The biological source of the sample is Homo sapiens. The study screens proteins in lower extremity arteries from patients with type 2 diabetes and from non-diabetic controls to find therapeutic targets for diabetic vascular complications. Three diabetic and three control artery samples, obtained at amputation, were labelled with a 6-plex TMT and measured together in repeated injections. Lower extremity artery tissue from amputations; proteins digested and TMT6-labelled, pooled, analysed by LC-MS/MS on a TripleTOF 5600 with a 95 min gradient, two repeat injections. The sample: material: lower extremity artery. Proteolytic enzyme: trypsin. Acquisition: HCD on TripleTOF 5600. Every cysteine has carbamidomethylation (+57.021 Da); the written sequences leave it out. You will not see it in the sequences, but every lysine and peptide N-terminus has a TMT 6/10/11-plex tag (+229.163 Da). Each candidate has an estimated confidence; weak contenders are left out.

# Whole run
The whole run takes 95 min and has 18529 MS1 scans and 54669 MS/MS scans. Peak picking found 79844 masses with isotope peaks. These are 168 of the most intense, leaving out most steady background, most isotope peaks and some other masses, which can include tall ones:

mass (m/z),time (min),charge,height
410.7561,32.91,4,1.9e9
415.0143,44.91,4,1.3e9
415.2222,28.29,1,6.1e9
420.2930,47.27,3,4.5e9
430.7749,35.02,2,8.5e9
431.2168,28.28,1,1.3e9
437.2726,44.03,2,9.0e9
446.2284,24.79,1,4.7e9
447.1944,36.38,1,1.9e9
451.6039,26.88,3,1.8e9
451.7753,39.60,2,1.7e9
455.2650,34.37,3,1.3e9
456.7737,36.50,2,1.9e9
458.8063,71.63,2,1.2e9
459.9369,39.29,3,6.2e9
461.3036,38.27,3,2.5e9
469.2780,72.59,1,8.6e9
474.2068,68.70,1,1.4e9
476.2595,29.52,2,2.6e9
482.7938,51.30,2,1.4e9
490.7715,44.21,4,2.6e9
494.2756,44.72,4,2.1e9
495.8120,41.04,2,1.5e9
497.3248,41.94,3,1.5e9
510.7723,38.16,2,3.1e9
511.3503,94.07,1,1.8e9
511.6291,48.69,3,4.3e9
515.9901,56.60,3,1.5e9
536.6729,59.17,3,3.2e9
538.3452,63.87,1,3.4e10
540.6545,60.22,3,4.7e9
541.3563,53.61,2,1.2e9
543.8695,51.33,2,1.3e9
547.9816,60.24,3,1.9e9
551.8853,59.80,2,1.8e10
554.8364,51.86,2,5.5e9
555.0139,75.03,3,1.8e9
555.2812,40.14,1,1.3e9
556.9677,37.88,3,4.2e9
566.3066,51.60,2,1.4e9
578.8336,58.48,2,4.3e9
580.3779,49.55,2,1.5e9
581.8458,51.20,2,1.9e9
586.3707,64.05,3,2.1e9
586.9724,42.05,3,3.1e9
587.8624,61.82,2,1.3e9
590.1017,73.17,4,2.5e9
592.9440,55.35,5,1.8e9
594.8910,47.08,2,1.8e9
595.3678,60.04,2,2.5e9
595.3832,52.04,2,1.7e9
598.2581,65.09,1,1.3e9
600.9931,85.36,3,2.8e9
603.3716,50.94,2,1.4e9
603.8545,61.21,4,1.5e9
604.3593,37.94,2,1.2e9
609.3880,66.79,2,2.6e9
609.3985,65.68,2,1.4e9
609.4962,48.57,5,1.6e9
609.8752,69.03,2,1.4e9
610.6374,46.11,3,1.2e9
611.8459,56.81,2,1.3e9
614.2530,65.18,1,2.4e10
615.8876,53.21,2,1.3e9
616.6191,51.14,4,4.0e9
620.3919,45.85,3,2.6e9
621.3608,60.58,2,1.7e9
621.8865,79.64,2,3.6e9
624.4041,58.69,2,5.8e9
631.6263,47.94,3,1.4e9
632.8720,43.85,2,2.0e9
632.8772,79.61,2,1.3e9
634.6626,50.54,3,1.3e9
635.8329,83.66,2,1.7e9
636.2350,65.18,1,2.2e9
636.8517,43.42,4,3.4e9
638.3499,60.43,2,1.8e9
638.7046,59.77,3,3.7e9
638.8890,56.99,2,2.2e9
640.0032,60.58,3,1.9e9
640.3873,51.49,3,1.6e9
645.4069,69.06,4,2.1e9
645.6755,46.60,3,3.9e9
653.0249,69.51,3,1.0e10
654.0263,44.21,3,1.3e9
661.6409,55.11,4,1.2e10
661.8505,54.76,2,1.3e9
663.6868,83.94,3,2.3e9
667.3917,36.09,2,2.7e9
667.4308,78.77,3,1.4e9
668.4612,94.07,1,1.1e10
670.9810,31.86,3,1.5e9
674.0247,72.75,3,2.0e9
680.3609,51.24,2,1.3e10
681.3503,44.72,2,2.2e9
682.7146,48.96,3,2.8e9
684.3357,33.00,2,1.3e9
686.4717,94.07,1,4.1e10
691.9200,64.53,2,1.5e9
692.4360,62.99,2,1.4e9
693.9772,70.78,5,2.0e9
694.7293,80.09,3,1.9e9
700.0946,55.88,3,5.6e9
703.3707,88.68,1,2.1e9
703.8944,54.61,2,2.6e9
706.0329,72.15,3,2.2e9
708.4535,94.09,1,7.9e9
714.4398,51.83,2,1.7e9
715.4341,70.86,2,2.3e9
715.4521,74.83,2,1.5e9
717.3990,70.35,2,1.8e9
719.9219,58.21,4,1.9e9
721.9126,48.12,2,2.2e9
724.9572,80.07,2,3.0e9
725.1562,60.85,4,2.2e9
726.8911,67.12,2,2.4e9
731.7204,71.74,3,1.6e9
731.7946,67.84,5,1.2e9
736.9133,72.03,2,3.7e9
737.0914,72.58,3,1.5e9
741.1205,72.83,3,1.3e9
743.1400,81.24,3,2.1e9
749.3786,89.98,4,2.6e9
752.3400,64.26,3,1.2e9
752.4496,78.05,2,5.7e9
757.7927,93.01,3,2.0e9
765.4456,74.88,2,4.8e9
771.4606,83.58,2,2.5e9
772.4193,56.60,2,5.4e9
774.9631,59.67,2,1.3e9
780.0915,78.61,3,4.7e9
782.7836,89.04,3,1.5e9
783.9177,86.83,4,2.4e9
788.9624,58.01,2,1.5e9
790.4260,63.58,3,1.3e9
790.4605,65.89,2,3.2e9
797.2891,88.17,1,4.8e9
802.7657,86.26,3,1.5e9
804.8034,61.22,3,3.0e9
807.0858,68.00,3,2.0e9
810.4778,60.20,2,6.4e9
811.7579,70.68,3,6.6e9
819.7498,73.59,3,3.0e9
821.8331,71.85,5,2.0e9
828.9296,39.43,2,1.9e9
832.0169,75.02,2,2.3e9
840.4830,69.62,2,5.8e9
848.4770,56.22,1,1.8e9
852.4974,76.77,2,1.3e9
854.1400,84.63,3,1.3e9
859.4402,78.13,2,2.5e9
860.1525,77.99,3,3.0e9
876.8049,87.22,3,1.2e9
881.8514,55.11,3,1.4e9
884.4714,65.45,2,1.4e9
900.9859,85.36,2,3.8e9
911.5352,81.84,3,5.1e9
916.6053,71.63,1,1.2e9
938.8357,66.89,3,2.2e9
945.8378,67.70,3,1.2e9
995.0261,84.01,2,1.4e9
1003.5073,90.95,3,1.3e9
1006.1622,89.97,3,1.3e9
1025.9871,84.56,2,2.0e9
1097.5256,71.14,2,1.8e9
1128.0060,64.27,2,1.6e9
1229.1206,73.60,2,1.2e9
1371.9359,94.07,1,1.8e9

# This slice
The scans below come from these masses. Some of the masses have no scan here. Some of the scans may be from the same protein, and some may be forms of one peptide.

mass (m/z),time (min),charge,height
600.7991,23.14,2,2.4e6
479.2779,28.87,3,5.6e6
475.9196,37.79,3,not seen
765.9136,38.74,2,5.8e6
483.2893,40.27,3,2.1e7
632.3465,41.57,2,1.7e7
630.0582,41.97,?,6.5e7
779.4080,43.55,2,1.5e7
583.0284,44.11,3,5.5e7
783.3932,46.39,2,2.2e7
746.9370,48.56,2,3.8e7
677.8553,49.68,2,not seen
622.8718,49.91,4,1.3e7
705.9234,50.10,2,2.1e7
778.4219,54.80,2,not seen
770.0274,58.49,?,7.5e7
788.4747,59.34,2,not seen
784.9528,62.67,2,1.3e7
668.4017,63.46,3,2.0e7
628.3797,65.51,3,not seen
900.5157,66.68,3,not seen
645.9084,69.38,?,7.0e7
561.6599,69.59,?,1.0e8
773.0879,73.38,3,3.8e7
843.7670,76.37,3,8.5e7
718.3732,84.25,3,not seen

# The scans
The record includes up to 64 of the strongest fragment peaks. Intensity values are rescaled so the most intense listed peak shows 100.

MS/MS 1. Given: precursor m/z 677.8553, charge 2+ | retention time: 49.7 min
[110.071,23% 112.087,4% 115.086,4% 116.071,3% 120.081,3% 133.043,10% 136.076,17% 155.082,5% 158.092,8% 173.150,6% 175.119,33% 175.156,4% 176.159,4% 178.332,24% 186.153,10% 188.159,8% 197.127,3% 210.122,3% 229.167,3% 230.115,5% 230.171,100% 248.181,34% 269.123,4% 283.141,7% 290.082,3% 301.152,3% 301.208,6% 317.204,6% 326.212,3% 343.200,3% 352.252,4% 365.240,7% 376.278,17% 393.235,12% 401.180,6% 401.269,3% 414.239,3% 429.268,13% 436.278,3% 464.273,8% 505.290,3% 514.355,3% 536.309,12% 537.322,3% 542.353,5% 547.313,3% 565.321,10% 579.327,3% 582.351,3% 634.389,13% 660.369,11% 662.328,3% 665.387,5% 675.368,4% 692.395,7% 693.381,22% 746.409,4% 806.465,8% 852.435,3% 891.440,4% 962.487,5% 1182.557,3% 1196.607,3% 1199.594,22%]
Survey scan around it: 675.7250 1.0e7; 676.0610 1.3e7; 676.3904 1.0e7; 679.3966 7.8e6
Peak labels: [(112.087, "immonium R-NH3"), (136.076, "immonium Y"), (158.092, "y1-NH3"), (175.119, "y1"), (230.171, "whole tag"), (283.141, "int ATQ-H2O"), (301.152, "int ATQ"), (343.200, "int TQL"), (365.240, "a1"), (393.235, "b1"), (401.180, "y3-NH3"), (414.239, "int ATQL"), (436.278, "a2"), (464.273, "b2"), (537.322, "a3"), (547.313, "b3-H2O"), (565.321, "b3"), (662.328, "y5"), (665.387, "a4"), (675.368, "b4-H2O"), (693.381, "b4"), (806.465, "b5"), (891.440, "y7")]
Interpretation: YATQLMNER
Conf.: confident, 99%
Source protein: Nebulin (NEB, P20929)

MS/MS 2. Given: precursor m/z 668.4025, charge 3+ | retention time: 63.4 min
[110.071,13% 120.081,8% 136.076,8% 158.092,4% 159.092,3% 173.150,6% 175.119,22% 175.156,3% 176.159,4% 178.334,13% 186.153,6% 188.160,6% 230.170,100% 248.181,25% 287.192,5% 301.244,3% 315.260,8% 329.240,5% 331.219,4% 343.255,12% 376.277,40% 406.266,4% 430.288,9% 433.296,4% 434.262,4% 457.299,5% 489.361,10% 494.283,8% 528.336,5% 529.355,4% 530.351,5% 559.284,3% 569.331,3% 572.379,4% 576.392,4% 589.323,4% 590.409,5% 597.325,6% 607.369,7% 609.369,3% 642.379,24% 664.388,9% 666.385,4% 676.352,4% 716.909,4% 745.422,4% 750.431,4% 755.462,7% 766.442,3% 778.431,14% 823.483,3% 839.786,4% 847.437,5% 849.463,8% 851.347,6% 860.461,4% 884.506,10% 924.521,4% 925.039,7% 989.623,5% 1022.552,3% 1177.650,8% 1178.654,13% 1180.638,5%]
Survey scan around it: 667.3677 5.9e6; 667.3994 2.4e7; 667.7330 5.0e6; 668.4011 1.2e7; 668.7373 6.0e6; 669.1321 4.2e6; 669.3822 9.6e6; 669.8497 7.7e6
Peak labels: [(158.092, "y1-NH3"), (175.119, "y1"), (230.170, "whole tag"), (315.260, "a1"), (343.255, "b1"), (430.288, "b2"), (529.355, "b3"), (572.379, "y8^2"), (609.369, "b7^2"), (666.385, "b8^2"), (716.909, "b9^2"), (745.422, "b5"), (766.442, "b10^2"), (860.461, "b6")]
Interpretation: LSVTDDKNTVLALR
Conf.: confident, 99%
Source protein: Nebulin (NEB, P20929)

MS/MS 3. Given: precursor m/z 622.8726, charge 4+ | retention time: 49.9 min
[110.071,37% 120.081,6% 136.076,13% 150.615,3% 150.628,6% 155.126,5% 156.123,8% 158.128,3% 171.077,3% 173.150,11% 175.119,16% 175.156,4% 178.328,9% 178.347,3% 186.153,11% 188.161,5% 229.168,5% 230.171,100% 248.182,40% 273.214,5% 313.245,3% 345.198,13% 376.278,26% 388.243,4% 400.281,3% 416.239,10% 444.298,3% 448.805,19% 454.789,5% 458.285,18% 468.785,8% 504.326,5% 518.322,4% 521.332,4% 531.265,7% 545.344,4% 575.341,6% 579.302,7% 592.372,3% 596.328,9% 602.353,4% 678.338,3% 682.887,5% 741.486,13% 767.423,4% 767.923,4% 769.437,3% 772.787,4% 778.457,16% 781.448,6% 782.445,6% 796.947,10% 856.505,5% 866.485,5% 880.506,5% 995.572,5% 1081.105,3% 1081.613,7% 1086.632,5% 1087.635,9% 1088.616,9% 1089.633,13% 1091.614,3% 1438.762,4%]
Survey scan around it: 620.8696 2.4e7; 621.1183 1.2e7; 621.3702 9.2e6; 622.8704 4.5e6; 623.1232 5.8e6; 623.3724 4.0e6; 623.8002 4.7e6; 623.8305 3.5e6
Peak labels: [(136.076, "immonium Y"), (230.171, "whole tag"), (345.198, "b1"), (376.278, "y1"), (388.243, "a2"), (416.239, "b2"), (448.805, "y3^2"), (468.785, "b4^2"), (518.322, "b5^2"), (575.341, "b6^2"), (579.302, "b3"), (592.372, "int AYK"), (682.887, "b8^2"), (796.947, "b10^2")]
Interpretation: DAYKVNTNLDYKK
Conf.: confident, 99%
Source protein: Nebulin (NEB, P20929)

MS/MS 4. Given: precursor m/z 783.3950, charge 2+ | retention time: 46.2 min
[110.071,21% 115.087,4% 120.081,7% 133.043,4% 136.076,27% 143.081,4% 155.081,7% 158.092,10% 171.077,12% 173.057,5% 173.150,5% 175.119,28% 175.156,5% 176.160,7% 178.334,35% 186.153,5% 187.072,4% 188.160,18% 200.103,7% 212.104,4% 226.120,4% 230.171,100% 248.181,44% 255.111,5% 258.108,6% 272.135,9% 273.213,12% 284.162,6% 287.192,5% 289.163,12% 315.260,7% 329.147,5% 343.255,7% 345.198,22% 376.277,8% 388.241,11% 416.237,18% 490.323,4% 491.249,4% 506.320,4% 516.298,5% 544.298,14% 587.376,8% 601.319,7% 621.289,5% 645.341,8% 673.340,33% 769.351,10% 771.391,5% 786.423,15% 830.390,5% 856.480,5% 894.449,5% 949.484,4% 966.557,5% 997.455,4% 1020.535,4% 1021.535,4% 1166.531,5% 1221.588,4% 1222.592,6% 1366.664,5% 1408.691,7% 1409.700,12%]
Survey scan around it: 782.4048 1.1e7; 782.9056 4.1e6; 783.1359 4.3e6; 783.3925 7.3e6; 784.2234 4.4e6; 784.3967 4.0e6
Peak labels: [(136.076, "immonium Y"), (158.092, "y1-NH3"), (175.119, "y1"), (200.103, "int AAG"), (230.171, "whole tag"), (258.108, "int AGE"), (272.135, "y2-NH3"), (289.163, "y2"), (329.147, "int AQE"), (345.198, "b1"), (388.241, "a2"), (416.237, "b2"), (516.298, "a3"), (544.298, "b3"), (645.341, "a4"), (673.340, "b4"), (786.423, "b5"), (949.484, "b6"), (1020.535, "b7"), (1021.535, "b7 isotope"), (1221.588, "y11"), (1222.592, "y11 isotope")]
Interpretation: DAQELYAAGENR
Conf.: confident, 99%
Source protein: Annexin A11 (ANXA11, P50995)

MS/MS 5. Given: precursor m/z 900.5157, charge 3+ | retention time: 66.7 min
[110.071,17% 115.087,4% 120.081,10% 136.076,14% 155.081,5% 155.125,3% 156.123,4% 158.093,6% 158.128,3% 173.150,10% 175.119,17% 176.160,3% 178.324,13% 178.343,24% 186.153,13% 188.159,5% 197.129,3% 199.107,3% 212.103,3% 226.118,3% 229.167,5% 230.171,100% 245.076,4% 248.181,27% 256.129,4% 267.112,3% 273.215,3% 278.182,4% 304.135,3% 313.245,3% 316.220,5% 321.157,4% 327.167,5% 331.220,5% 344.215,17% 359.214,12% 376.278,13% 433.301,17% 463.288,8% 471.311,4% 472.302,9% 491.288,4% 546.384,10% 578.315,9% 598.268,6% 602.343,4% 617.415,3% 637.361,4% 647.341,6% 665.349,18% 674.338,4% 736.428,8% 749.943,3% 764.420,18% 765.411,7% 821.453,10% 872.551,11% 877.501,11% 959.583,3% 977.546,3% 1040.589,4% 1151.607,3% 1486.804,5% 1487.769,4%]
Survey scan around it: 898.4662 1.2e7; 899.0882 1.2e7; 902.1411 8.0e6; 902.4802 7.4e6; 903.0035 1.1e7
Peak labels: [(120.081, "immonium F"), (136.076, "immonium Y"), (230.171, "whole tag"), (256.129, "int PGT"), (316.220, "a1"), (327.167, "int PGTA"), (344.215, "b1"), (376.278, "y1"), (433.301, "y2"), (463.288, "a2"), (491.288, "b2"), (546.384, "y3"), (578.315, "b3"), (602.343, "int KED"), (617.415, "y4"), (647.341, "b4-H2O"), (665.349, "b4"), (736.428, "a5"), (764.420, "b5"), (821.453, "b10^2"), (872.551, "y7"), (877.501, "b6"), (959.583, "y8")]
Interpretation: NFSSVLYKEDVSPGTAIGK
Conf.: confident, 99%
Source protein: Nebulin (NEB, P20929)

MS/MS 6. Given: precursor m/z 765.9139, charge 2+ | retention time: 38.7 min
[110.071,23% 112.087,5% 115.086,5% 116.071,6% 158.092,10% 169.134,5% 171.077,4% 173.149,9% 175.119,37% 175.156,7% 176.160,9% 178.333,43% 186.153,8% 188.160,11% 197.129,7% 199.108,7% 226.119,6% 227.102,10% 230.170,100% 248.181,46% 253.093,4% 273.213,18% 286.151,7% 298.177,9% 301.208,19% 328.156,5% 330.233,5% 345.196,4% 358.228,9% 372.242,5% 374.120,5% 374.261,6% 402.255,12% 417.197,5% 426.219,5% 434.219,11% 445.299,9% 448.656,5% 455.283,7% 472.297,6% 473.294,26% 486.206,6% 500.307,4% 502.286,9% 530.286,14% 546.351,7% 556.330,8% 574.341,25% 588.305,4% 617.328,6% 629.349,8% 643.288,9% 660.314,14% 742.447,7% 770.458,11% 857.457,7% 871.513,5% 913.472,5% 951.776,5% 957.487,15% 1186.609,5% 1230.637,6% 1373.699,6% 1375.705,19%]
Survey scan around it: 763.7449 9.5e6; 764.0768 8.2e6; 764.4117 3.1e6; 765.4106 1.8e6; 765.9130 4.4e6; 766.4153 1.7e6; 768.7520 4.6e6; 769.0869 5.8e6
Peak labels: [(112.087, "immonium R-NH3"), (158.092, "y1-NH3"), (175.119, "y1"), (230.170, "whole tag"), (273.213, "a1"), (286.151, "y2-NH3"), (298.177, "int TPV"), (301.208, "b1"), (374.261, "a2"), (402.255, "b2"), (417.197, "y3-NH3"), (434.219, "y3"), (445.299, "a3"), (455.283, "b3-H2O"), (473.294, "b3"), (486.206, "int PEMQ"), (556.330, "b4-H2O"), (574.341, "b4"), (643.288, "y5-NH3"), (660.314, "y5"), (770.458, "b6"), (871.513, "b7"), (957.487, "y8"), (1230.637, "y11")]
Interpretation: ATATPVTPEMQR
Conf.: confident, 99%
Source protein: Nebulin (NEB, P20929)

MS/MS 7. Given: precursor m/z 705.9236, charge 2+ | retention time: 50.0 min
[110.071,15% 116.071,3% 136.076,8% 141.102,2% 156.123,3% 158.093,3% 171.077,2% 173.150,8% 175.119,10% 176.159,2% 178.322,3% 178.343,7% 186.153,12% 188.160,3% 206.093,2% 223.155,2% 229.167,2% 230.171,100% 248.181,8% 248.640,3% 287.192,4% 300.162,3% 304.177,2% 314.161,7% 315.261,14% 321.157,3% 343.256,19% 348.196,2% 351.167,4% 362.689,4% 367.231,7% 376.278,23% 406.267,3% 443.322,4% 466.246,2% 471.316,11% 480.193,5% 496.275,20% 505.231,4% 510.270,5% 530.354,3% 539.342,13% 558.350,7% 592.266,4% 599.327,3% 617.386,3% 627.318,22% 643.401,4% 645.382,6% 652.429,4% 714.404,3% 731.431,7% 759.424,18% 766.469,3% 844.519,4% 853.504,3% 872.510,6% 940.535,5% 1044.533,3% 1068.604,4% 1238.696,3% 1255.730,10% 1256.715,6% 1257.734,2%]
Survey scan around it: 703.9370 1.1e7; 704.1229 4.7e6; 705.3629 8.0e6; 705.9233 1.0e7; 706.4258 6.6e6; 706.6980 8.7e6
Peak labels: [(136.076, "immonium Y"), (230.171, "whole tag"), (315.261, "a1"), (343.256, "b1"), (376.278, "y1"), (443.322, "a2"), (471.316, "b2"), (530.354, "a3"), (539.342, "y2"), (558.350, "b3"), (617.386, "a4"), (645.382, "b4"), (652.429, "y3"), (731.431, "a5"), (759.424, "b5"), (766.469, "y4"), (844.519, "a6"), (853.504, "y5"), (872.510, "b6"), (940.535, "y6"), (1068.604, "y7")]
Interpretation: LQSSNLYK
Conf.: confident, 99%
Source protein: Nebulin (NEB, P20929)

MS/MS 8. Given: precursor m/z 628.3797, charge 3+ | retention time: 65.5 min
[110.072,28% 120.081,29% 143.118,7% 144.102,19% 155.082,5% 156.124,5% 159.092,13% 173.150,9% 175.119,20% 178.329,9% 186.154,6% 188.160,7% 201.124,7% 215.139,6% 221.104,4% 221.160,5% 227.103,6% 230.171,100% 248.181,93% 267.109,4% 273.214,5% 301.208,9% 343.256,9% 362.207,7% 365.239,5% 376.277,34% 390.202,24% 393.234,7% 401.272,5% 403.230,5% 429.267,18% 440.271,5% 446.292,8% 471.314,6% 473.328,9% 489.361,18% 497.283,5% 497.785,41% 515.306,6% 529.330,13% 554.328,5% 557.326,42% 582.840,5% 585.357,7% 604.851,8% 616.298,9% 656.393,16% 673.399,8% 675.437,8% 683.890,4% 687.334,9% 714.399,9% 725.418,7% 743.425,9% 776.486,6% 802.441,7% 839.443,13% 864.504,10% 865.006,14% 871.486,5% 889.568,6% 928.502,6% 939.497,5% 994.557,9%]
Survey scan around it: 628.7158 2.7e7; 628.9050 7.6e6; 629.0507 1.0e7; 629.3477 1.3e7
Peak labels: [(159.092, "immonium W"), (230.171, "whole tag"), (365.239, "a1"), (376.277, "y1"), (393.234, "b1"), (440.271, "b3^2"), (489.361, "y2"), (497.785, "b4^2"), (554.328, "b5^2"), (604.851, "b6^2"), (675.437, "y3"), (776.486, "y4"), (889.568, "y5"), (994.557, "b4")]
Interpretation: YKEDLTWLK
Conf.: confident, 99%
Source protein: Nebulin (NEB, P20929)

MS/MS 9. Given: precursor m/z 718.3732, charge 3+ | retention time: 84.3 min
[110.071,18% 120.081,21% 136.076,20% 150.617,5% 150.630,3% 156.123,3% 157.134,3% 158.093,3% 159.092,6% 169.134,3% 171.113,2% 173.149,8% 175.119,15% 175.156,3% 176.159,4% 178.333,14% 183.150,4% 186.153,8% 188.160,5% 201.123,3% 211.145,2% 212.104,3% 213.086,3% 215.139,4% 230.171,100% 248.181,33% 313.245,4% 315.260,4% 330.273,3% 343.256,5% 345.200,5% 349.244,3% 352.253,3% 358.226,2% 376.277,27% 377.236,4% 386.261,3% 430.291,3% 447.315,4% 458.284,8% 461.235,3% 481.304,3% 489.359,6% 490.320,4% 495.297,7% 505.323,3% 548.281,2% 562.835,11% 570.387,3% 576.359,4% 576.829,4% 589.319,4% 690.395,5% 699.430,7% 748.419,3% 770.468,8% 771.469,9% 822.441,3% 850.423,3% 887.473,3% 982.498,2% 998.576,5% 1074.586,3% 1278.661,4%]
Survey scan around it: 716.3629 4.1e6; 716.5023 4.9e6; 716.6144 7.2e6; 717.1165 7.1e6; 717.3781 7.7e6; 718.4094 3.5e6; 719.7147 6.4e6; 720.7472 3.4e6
Peak labels: none made
Interpretation: none found

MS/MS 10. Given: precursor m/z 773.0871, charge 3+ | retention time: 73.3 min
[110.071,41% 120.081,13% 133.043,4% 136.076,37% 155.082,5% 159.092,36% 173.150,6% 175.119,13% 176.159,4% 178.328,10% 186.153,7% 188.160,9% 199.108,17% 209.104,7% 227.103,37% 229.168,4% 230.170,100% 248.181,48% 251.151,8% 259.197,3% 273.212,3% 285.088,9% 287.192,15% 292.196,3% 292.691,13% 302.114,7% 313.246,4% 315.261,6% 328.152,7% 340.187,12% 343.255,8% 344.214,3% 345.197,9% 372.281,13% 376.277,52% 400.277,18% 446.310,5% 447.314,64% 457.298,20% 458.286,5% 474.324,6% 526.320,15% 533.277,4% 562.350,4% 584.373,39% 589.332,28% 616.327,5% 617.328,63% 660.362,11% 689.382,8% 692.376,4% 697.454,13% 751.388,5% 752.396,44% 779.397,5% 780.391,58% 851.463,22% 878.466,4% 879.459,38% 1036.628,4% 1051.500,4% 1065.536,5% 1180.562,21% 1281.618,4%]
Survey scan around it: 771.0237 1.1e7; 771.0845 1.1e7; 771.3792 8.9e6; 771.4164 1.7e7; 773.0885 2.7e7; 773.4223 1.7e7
Peak labels: [(110.071, "immonium H"), (133.043, "immonium C(cam)"), (136.076, "immonium Y"), (159.092, "immonium W"), (199.108, "int TP"), (209.104, "int HA"), (227.103, "int PE"), (230.170, "whole tag"), (251.151, "int LH"), (259.197, "a1"), (287.192, "b1"), (292.691, "y3^2"), (302.114, "int WD"), (328.152, "int TPE"), (340.187, "int PEI"), (372.281, "a2"), (376.277, "y1"), (400.277, "b2"), (447.314, "y2"), (457.298, "b3"), (584.373, "y3"), (589.332, "a4"), (617.328, "b4"), (697.454, "y4"), (752.396, "a5"), (780.391, "b5"), (851.463, "a6"), (879.459, "b6"), (1036.628, "y7"), (1065.536, "b7"), (1180.562, "b8"), (1281.618, "b9")]
Interpretation: GIGCYVWDTPEILHAK
Conf.: confident, 99%
Source protein: Nebulin (NEB, P20929)

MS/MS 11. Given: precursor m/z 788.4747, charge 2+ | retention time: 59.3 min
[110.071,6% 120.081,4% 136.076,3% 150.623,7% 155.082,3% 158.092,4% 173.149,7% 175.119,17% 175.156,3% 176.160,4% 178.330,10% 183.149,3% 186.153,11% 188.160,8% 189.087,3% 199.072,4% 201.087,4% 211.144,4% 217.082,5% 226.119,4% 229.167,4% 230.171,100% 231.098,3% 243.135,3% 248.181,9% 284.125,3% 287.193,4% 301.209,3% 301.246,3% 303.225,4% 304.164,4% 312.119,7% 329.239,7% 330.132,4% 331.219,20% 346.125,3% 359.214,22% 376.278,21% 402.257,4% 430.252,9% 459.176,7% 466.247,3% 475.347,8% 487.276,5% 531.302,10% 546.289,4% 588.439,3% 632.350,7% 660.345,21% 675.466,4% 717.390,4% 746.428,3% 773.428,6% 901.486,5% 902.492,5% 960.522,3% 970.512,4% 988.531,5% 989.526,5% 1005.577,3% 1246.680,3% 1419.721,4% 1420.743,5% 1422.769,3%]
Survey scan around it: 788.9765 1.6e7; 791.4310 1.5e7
Peak labels: [(230.171, "whole tag"), (331.219, "a1"), (359.214, "b1"), (376.278, "y1"), (402.257, "a2"), (430.252, "b2"), (475.347, "y2"), (531.302, "b3"), (588.439, "y3"), (632.350, "a4"), (660.345, "b4"), (675.466, "y4"), (773.428, "b5"), (901.486, "b6"), (902.492, "b6 isotope"), (960.522, "a7"), (970.512, "b7-H2O"), (988.531, "b7"), (989.526, "b7 isotope")]
Interpretation: EATELQSIVK
Conf.: confident, 99%
Source protein: Nebulin (NEB, P20929)

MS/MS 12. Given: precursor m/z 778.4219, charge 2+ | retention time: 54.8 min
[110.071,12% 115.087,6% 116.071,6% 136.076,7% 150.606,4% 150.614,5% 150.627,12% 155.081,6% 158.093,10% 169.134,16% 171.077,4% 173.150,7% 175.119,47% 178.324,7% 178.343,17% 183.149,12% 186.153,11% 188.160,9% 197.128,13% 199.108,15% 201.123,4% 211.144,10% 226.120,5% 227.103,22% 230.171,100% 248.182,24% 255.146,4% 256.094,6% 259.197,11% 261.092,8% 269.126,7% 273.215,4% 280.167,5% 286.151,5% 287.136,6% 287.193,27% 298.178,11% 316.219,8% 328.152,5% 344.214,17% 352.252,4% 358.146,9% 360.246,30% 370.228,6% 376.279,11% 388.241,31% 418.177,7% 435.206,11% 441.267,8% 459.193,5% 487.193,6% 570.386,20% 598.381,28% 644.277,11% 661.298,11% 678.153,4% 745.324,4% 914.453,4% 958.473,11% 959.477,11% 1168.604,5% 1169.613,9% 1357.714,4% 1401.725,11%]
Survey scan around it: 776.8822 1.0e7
Peak labels: [(158.093, "y1-NH3"), (175.119, "y1"), (230.171, "whole tag"), (259.197, "a1"), (280.167, "int PVT-H2O"), (286.151, "y2-H2O"), (287.136, "y2-NH3"), (287.193, "b1"), (298.178, "int PVT"), (328.152, "int TPE"), (358.146, "int PEM"), (360.246, "a2"), (370.228, "b2-H2O"), (388.241, "b2"), (418.177, "y3-NH3"), (435.206, "y3"), (459.193, "int TPEM"), (570.386, "a4"), (598.381, "b4"), (644.277, "y5-NH3"), (661.298, "y5"), (745.324, "y6-NH3"), (958.473, "y8"), (959.477, "y8 isotope"), (1168.604, "y10")]
Interpretation: GTPLPVTPEMER
Conf.: confident, 99%
Source protein: Nebulin (NEB, P20929)

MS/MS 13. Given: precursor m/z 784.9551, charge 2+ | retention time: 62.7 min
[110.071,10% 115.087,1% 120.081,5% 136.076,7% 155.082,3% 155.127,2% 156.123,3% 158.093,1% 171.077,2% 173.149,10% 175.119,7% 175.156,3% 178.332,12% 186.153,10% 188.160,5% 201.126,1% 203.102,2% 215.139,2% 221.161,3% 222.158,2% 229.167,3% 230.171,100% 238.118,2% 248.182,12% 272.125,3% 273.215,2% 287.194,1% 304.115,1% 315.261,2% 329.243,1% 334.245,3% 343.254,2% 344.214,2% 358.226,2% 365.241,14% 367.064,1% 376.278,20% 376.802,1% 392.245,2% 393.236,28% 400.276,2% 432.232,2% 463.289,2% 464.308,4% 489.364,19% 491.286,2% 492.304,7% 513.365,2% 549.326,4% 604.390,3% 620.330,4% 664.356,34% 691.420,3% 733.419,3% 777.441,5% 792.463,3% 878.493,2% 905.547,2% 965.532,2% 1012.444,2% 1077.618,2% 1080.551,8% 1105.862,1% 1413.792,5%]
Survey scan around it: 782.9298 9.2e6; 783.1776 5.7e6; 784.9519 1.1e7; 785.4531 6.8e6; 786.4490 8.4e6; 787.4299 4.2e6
Peak labels: [(136.076, "immonium Y"), (230.171, "whole tag"), (272.125, "int VGD"), (304.115, "int TSD"), (365.241, "a1"), (376.278, "y1"), (393.236, "b1"), (464.308, "a2"), (489.364, "y2"), (492.304, "b2"), (549.326, "b3"), (604.390, "y3"), (664.356, "b4"), (691.420, "y4"), (777.441, "b5"), (792.463, "y5"), (878.493, "b6"), (905.547, "y6"), (965.532, "b7"), (1077.618, "y8"), (1080.551, "b8")]
Interpretation: YVGDITSDIK
Conf.: confident, 99%
Source protein: Nebulin (NEB, P20929)

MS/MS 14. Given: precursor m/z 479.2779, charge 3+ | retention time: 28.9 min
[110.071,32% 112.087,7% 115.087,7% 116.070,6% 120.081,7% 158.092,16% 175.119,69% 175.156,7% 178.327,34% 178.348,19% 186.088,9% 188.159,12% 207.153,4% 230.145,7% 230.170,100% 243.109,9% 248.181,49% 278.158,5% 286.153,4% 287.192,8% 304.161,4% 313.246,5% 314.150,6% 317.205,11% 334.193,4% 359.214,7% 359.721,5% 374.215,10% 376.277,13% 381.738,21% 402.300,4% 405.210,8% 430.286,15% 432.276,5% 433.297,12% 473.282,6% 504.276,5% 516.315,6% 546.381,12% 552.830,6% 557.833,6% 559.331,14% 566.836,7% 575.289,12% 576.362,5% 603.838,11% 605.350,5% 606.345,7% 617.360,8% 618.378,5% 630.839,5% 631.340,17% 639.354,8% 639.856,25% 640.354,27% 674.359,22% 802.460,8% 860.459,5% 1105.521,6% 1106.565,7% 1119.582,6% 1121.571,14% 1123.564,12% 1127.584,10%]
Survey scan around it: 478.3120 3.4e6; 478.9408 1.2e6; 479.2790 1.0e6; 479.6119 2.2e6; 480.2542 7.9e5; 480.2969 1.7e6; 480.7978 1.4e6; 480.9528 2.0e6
Peak labels: [(112.087, "immonium R-NH3"), (158.092, "y1-NH3"), (175.119, "y1"), (230.170, "whole tag"), (286.153, "y2-H2O"), (304.161, "y2"), (317.205, "b1"), (381.738, "y4^2"), (405.210, "y3"), (430.286, "b2"), (473.282, "p-H2O^3"), (516.315, "b5^2"), (557.833, "b6-H2O^2"), (559.331, "b3"), (566.836, "b6^2"), (674.359, "b4"), (860.459, "y5-NH3")]
Interpretation: SLEDKTER
Conf.: confident, 99%
Source protein: Prothrombin (F2, P00734)

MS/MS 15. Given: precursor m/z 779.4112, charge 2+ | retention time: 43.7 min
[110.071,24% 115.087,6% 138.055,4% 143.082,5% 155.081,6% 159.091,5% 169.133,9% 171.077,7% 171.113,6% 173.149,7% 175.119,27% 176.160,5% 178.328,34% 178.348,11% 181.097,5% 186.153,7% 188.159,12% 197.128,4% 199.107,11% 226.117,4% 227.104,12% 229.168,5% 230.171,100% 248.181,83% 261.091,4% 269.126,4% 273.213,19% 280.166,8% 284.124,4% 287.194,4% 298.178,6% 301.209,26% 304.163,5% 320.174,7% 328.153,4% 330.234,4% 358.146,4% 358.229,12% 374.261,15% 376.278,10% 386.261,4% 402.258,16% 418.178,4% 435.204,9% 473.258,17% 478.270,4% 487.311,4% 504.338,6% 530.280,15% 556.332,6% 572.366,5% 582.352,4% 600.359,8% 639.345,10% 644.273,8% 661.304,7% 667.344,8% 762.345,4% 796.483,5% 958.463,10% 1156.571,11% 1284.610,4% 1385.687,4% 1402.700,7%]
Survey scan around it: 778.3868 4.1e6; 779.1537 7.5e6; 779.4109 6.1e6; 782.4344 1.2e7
Peak labels: [(175.119, "y1"), (230.171, "whole tag"), (273.213, "a1"), (280.166, "int TPV-H2O"), (298.178, "int TPV"), (301.209, "b1"), (304.163, "y2"), (328.153, "int TPE"), (358.146, "int PEM"), (374.261, "a2"), (402.258, "b2"), (418.178, "y3-NH3"), (435.204, "y3"), (572.366, "a4"), (582.352, "b4-H2O"), (600.359, "b4"), (644.273, "y5-NH3"), (661.304, "y5"), (762.345, "y6"), (796.483, "b6"), (958.463, "y8"), (1156.571, "y10")]
Interpretation: ATPTPVTPEMER
Conf.: confident, 99%
Source protein: Nebulin (NEB, P20929)

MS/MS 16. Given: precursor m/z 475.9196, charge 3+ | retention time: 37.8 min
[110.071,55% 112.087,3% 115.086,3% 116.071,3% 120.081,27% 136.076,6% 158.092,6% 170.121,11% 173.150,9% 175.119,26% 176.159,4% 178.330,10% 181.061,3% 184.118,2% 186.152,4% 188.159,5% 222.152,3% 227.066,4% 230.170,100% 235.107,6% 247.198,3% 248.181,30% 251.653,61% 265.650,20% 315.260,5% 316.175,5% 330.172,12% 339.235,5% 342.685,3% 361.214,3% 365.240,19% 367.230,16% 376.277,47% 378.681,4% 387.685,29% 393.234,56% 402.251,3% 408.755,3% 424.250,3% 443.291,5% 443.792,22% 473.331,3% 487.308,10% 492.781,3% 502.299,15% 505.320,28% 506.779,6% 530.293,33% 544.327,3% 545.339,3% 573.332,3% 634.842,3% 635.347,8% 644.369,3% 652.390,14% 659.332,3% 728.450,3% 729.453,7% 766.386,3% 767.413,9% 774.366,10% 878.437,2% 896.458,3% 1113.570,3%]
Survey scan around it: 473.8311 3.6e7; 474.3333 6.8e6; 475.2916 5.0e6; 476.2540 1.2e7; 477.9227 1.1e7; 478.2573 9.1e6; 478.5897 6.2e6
Peak labels: [(110.071, "immonium H"), (120.081, "immonium F"), (136.076, "immonium Y"), (230.170, "whole tag"), (265.650, "b2^2"), (330.172, "b3^2"), (365.240, "a1"), (376.277, "y1"), (378.681, "b4-H2O^2"), (387.685, "b4^2"), (393.234, "b1"), (487.308, "y2-H2O"), (502.299, "a2"), (505.320, "y2"), (530.293, "b2"), (652.390, "y3"), (659.332, "b3"), (767.413, "y4"), (774.366, "b4"), (896.458, "y5")]
Interpretation: YHEDFEK
Conf.: confident, 99%
Source protein: Nebulin (NEB, P20929) (or a close relative)

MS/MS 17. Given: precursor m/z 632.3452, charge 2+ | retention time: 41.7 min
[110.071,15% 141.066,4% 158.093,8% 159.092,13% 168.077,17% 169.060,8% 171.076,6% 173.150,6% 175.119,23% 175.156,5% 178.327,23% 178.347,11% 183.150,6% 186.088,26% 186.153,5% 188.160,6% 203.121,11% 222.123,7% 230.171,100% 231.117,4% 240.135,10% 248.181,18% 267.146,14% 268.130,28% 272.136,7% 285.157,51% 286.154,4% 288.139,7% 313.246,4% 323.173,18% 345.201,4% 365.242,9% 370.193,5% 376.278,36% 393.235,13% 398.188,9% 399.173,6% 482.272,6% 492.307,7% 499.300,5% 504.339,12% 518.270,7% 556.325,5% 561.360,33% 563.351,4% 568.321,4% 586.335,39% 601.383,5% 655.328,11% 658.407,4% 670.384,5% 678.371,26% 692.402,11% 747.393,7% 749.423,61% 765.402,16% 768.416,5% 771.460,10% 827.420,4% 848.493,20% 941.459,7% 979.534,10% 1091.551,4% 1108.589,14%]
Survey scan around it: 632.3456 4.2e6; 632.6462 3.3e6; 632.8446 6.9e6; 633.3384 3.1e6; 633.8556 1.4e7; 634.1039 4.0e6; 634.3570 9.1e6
Peak labels: [(158.093, "y1-NH3"), (175.119, "y1"), (230.171, "whole tag"), (272.136, "y2-NH3"), (285.157, "y5-NH3^2"), (365.242, "a1"), (393.235, "b1"), (482.272, "y4-NH3"), (492.307, "b2"), (499.300, "y4"), (563.351, "b3"), (568.321, "y5-H2O"), (586.335, "y5"), (678.371, "b4"), (747.393, "b5-H2O"), (765.402, "b5")]
Interpretation: YVADSPINR
Conf.: probable, 90%
Source protein: Nebulin (NEB, P20929)

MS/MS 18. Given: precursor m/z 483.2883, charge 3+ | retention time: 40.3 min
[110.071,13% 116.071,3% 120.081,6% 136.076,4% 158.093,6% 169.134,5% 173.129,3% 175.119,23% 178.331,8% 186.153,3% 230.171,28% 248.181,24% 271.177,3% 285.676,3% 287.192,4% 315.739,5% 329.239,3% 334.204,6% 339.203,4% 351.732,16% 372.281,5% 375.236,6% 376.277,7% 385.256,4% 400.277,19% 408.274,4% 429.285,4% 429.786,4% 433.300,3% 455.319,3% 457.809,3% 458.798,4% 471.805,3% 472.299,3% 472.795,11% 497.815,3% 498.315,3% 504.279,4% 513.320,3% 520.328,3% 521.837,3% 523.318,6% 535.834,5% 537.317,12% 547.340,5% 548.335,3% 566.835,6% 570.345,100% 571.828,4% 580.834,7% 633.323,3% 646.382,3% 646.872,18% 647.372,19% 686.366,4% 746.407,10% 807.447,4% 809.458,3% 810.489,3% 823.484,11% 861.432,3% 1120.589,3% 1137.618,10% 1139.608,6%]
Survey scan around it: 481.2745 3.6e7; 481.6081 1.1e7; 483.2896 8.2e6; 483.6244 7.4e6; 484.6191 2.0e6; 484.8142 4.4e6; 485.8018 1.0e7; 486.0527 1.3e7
Peak labels: [(158.093, "y1-NH3"), (175.119, "y1"), (230.171, "whole tag"), (271.177, "y2-NH3"), (351.732, "b2^2"), (375.236, "y3"), (408.274, "b3^2"), (472.795, "b4^2"), (504.279, "y4"), (537.317, "b5^2"), (571.828, "b6-H2O^2"), (580.834, "b6^2"), (633.323, "y5"), (746.407, "y6"), (861.432, "y7")]
Interpretation: KDLEESIR
Conf.: confident, 99%
Source protein: Nebulin (NEB, P20929)

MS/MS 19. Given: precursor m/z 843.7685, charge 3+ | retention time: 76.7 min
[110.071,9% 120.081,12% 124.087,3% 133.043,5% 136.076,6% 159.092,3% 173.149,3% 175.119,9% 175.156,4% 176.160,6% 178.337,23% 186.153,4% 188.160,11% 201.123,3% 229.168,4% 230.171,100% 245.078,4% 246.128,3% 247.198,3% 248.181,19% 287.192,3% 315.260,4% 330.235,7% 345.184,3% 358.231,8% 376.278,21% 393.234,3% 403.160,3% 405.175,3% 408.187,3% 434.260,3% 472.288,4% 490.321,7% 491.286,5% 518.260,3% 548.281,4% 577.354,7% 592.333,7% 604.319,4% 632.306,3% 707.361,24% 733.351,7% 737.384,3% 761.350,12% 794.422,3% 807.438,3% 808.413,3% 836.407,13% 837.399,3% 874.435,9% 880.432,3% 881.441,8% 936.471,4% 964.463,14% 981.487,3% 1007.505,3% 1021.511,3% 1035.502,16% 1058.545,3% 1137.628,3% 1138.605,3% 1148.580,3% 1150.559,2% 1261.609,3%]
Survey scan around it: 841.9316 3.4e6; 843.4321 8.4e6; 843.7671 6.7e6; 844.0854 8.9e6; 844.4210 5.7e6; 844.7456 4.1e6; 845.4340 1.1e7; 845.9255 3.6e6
Peak labels: [(120.081, "immonium F"), (133.043, "immonium C(cam)"), (230.171, "whole tag"), (287.192, "b1"), (358.231, "y4-H2O^2"), (376.278, "y1"), (434.260, "b2"), (490.321, "y2"), (491.286, "b3"), (577.354, "y3"), (592.333, "b4"), (707.361, "b5"), (808.413, "a6"), (836.407, "b6"), (936.471, "a7"), (964.463, "b7"), (1007.505, "a8"), (1035.502, "b8"), (1148.580, "b9")]
Interpretation: GFGTDEQAIIDCLGSRSNK selected as M+3
Conf.: probable, 85%
Source protein: Annexin A11 (ANXA11, P50995)

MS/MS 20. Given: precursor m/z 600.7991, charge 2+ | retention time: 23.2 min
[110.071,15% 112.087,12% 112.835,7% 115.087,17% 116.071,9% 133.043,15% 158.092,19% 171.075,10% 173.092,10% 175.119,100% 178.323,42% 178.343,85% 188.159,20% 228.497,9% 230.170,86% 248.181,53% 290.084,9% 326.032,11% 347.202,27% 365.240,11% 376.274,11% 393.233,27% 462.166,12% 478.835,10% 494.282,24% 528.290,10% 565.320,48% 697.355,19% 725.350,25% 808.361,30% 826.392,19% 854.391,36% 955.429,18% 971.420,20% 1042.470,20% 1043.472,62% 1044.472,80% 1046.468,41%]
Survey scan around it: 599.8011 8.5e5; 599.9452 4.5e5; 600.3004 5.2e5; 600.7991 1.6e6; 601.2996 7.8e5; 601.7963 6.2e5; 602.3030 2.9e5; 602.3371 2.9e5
Peak labels: [(112.087, "immonium R-NH3"), (133.043, "immonium C(cam)"), (158.092, "y1-NH3"), (175.119, "y1"), (230.170, "whole tag"), (347.202, "y3"), (365.240, "a1"), (393.233, "b1"), (462.166, "int TACE"), (494.282, "b2"), (565.320, "b3"), (697.355, "a4"), (725.350, "b4"), (808.361, "y7"), (826.392, "a5"), (854.391, "b5"), (955.429, "b6")]
Interpretation: YTACETAR
Conf.: confident, 99%
Source protein: Prothrombin (F2, P00734)

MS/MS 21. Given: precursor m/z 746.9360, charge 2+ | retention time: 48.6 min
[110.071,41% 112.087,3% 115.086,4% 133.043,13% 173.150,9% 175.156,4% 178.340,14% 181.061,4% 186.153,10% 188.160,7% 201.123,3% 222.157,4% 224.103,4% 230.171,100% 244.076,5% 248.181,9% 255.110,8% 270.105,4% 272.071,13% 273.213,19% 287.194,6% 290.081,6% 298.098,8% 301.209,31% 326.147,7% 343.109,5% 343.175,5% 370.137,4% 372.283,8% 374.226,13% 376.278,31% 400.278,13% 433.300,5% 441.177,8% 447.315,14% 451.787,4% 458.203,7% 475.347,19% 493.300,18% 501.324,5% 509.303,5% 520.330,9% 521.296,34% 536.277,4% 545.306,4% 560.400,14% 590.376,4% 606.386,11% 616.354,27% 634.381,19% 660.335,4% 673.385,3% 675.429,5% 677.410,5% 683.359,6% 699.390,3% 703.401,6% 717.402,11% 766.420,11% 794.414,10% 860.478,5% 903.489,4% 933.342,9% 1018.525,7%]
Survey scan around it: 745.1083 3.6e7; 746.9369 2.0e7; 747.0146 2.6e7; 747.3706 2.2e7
Peak labels: [(230.171, "whole tag"), (273.213, "a1"), (301.209, "b1"), (372.283, "a2"), (376.278, "y1"), (400.278, "b2"), (475.347, "y2"), (501.324, "b3"), (590.376, "y3"), (616.354, "b4"), (677.410, "y4"), (699.390, "b5-H2O"), (717.402, "b5"), (1018.525, "b8")]
Interpretation: AVTDTVSDVK
Conf.: confident, 99%
Source protein: Nebulin (NEB, P20929)

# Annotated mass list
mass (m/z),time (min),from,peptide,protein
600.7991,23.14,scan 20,YTACETAR,F2
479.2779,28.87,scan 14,SLEDKTER,F2
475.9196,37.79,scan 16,YHEDFEK,NEB (or a close relative)
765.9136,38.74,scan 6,ATATPVTPEMQR,NEB
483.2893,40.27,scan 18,KDLEESIR,NEB
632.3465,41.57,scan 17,YVADSPINR,NEB
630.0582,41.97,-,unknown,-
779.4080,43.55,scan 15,ATPTPVTPEMER,NEB
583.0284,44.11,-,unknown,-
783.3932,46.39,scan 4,DAQELYAAGENR,ANXA11
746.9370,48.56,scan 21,AVTDTVSDVK,NEB
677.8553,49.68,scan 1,YATQLMNER,NEB
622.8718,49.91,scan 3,DAYKVNTNLDYKK,NEB
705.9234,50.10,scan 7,LQSSNLYK,NEB
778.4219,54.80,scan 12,GTPLPVTPEMER,NEB
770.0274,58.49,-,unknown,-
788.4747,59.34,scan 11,EATELQSIVK,NEB
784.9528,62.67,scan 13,YVGDITSDIK,NEB
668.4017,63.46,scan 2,LSVTDDKNTVLALR,NEB
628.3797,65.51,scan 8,YKEDLTWLK,NEB
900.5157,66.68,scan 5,NFSSVLYKEDVSPGTAIGK,NEB
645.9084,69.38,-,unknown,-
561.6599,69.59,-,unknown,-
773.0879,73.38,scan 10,GIGCYVWDTPEILHAK,NEB
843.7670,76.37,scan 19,GFGTDEQAIIDCLGSRSNK selected as M+3,ANXA11
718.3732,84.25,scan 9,unknown,-

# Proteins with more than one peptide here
- Scans 1, 2, 3, 5, 6, 7, 8, 10, 11, 12, 13, 15, 16, 17, 18 and 21: 16 peptides of Nebulin (NEB, P20929). These scans cover residues 6554-6569, 6645-6652, 6782-6791, 7027-7045, 7085-7093, 7097-7105, 7238-7250, 7295-7308, 7593-7602, 7677-7684, 7849-7867, 7986-7997, 8172-8183, 8234-8245 and 8294-8300 of its 8525 residues. 1 of the peptides could also come from a close relative.
- Scans 4 and 19: 2 peptides of Annexin A11 (ANXA11, P50995). These scans cover residues 215-233 and 360-371 of its 505 residues.
- Scans 14 and 20: 2 peptides of Prothrombin (F2, P00734). These scans cover residues 87-94 and 346-353 of its 622 residues.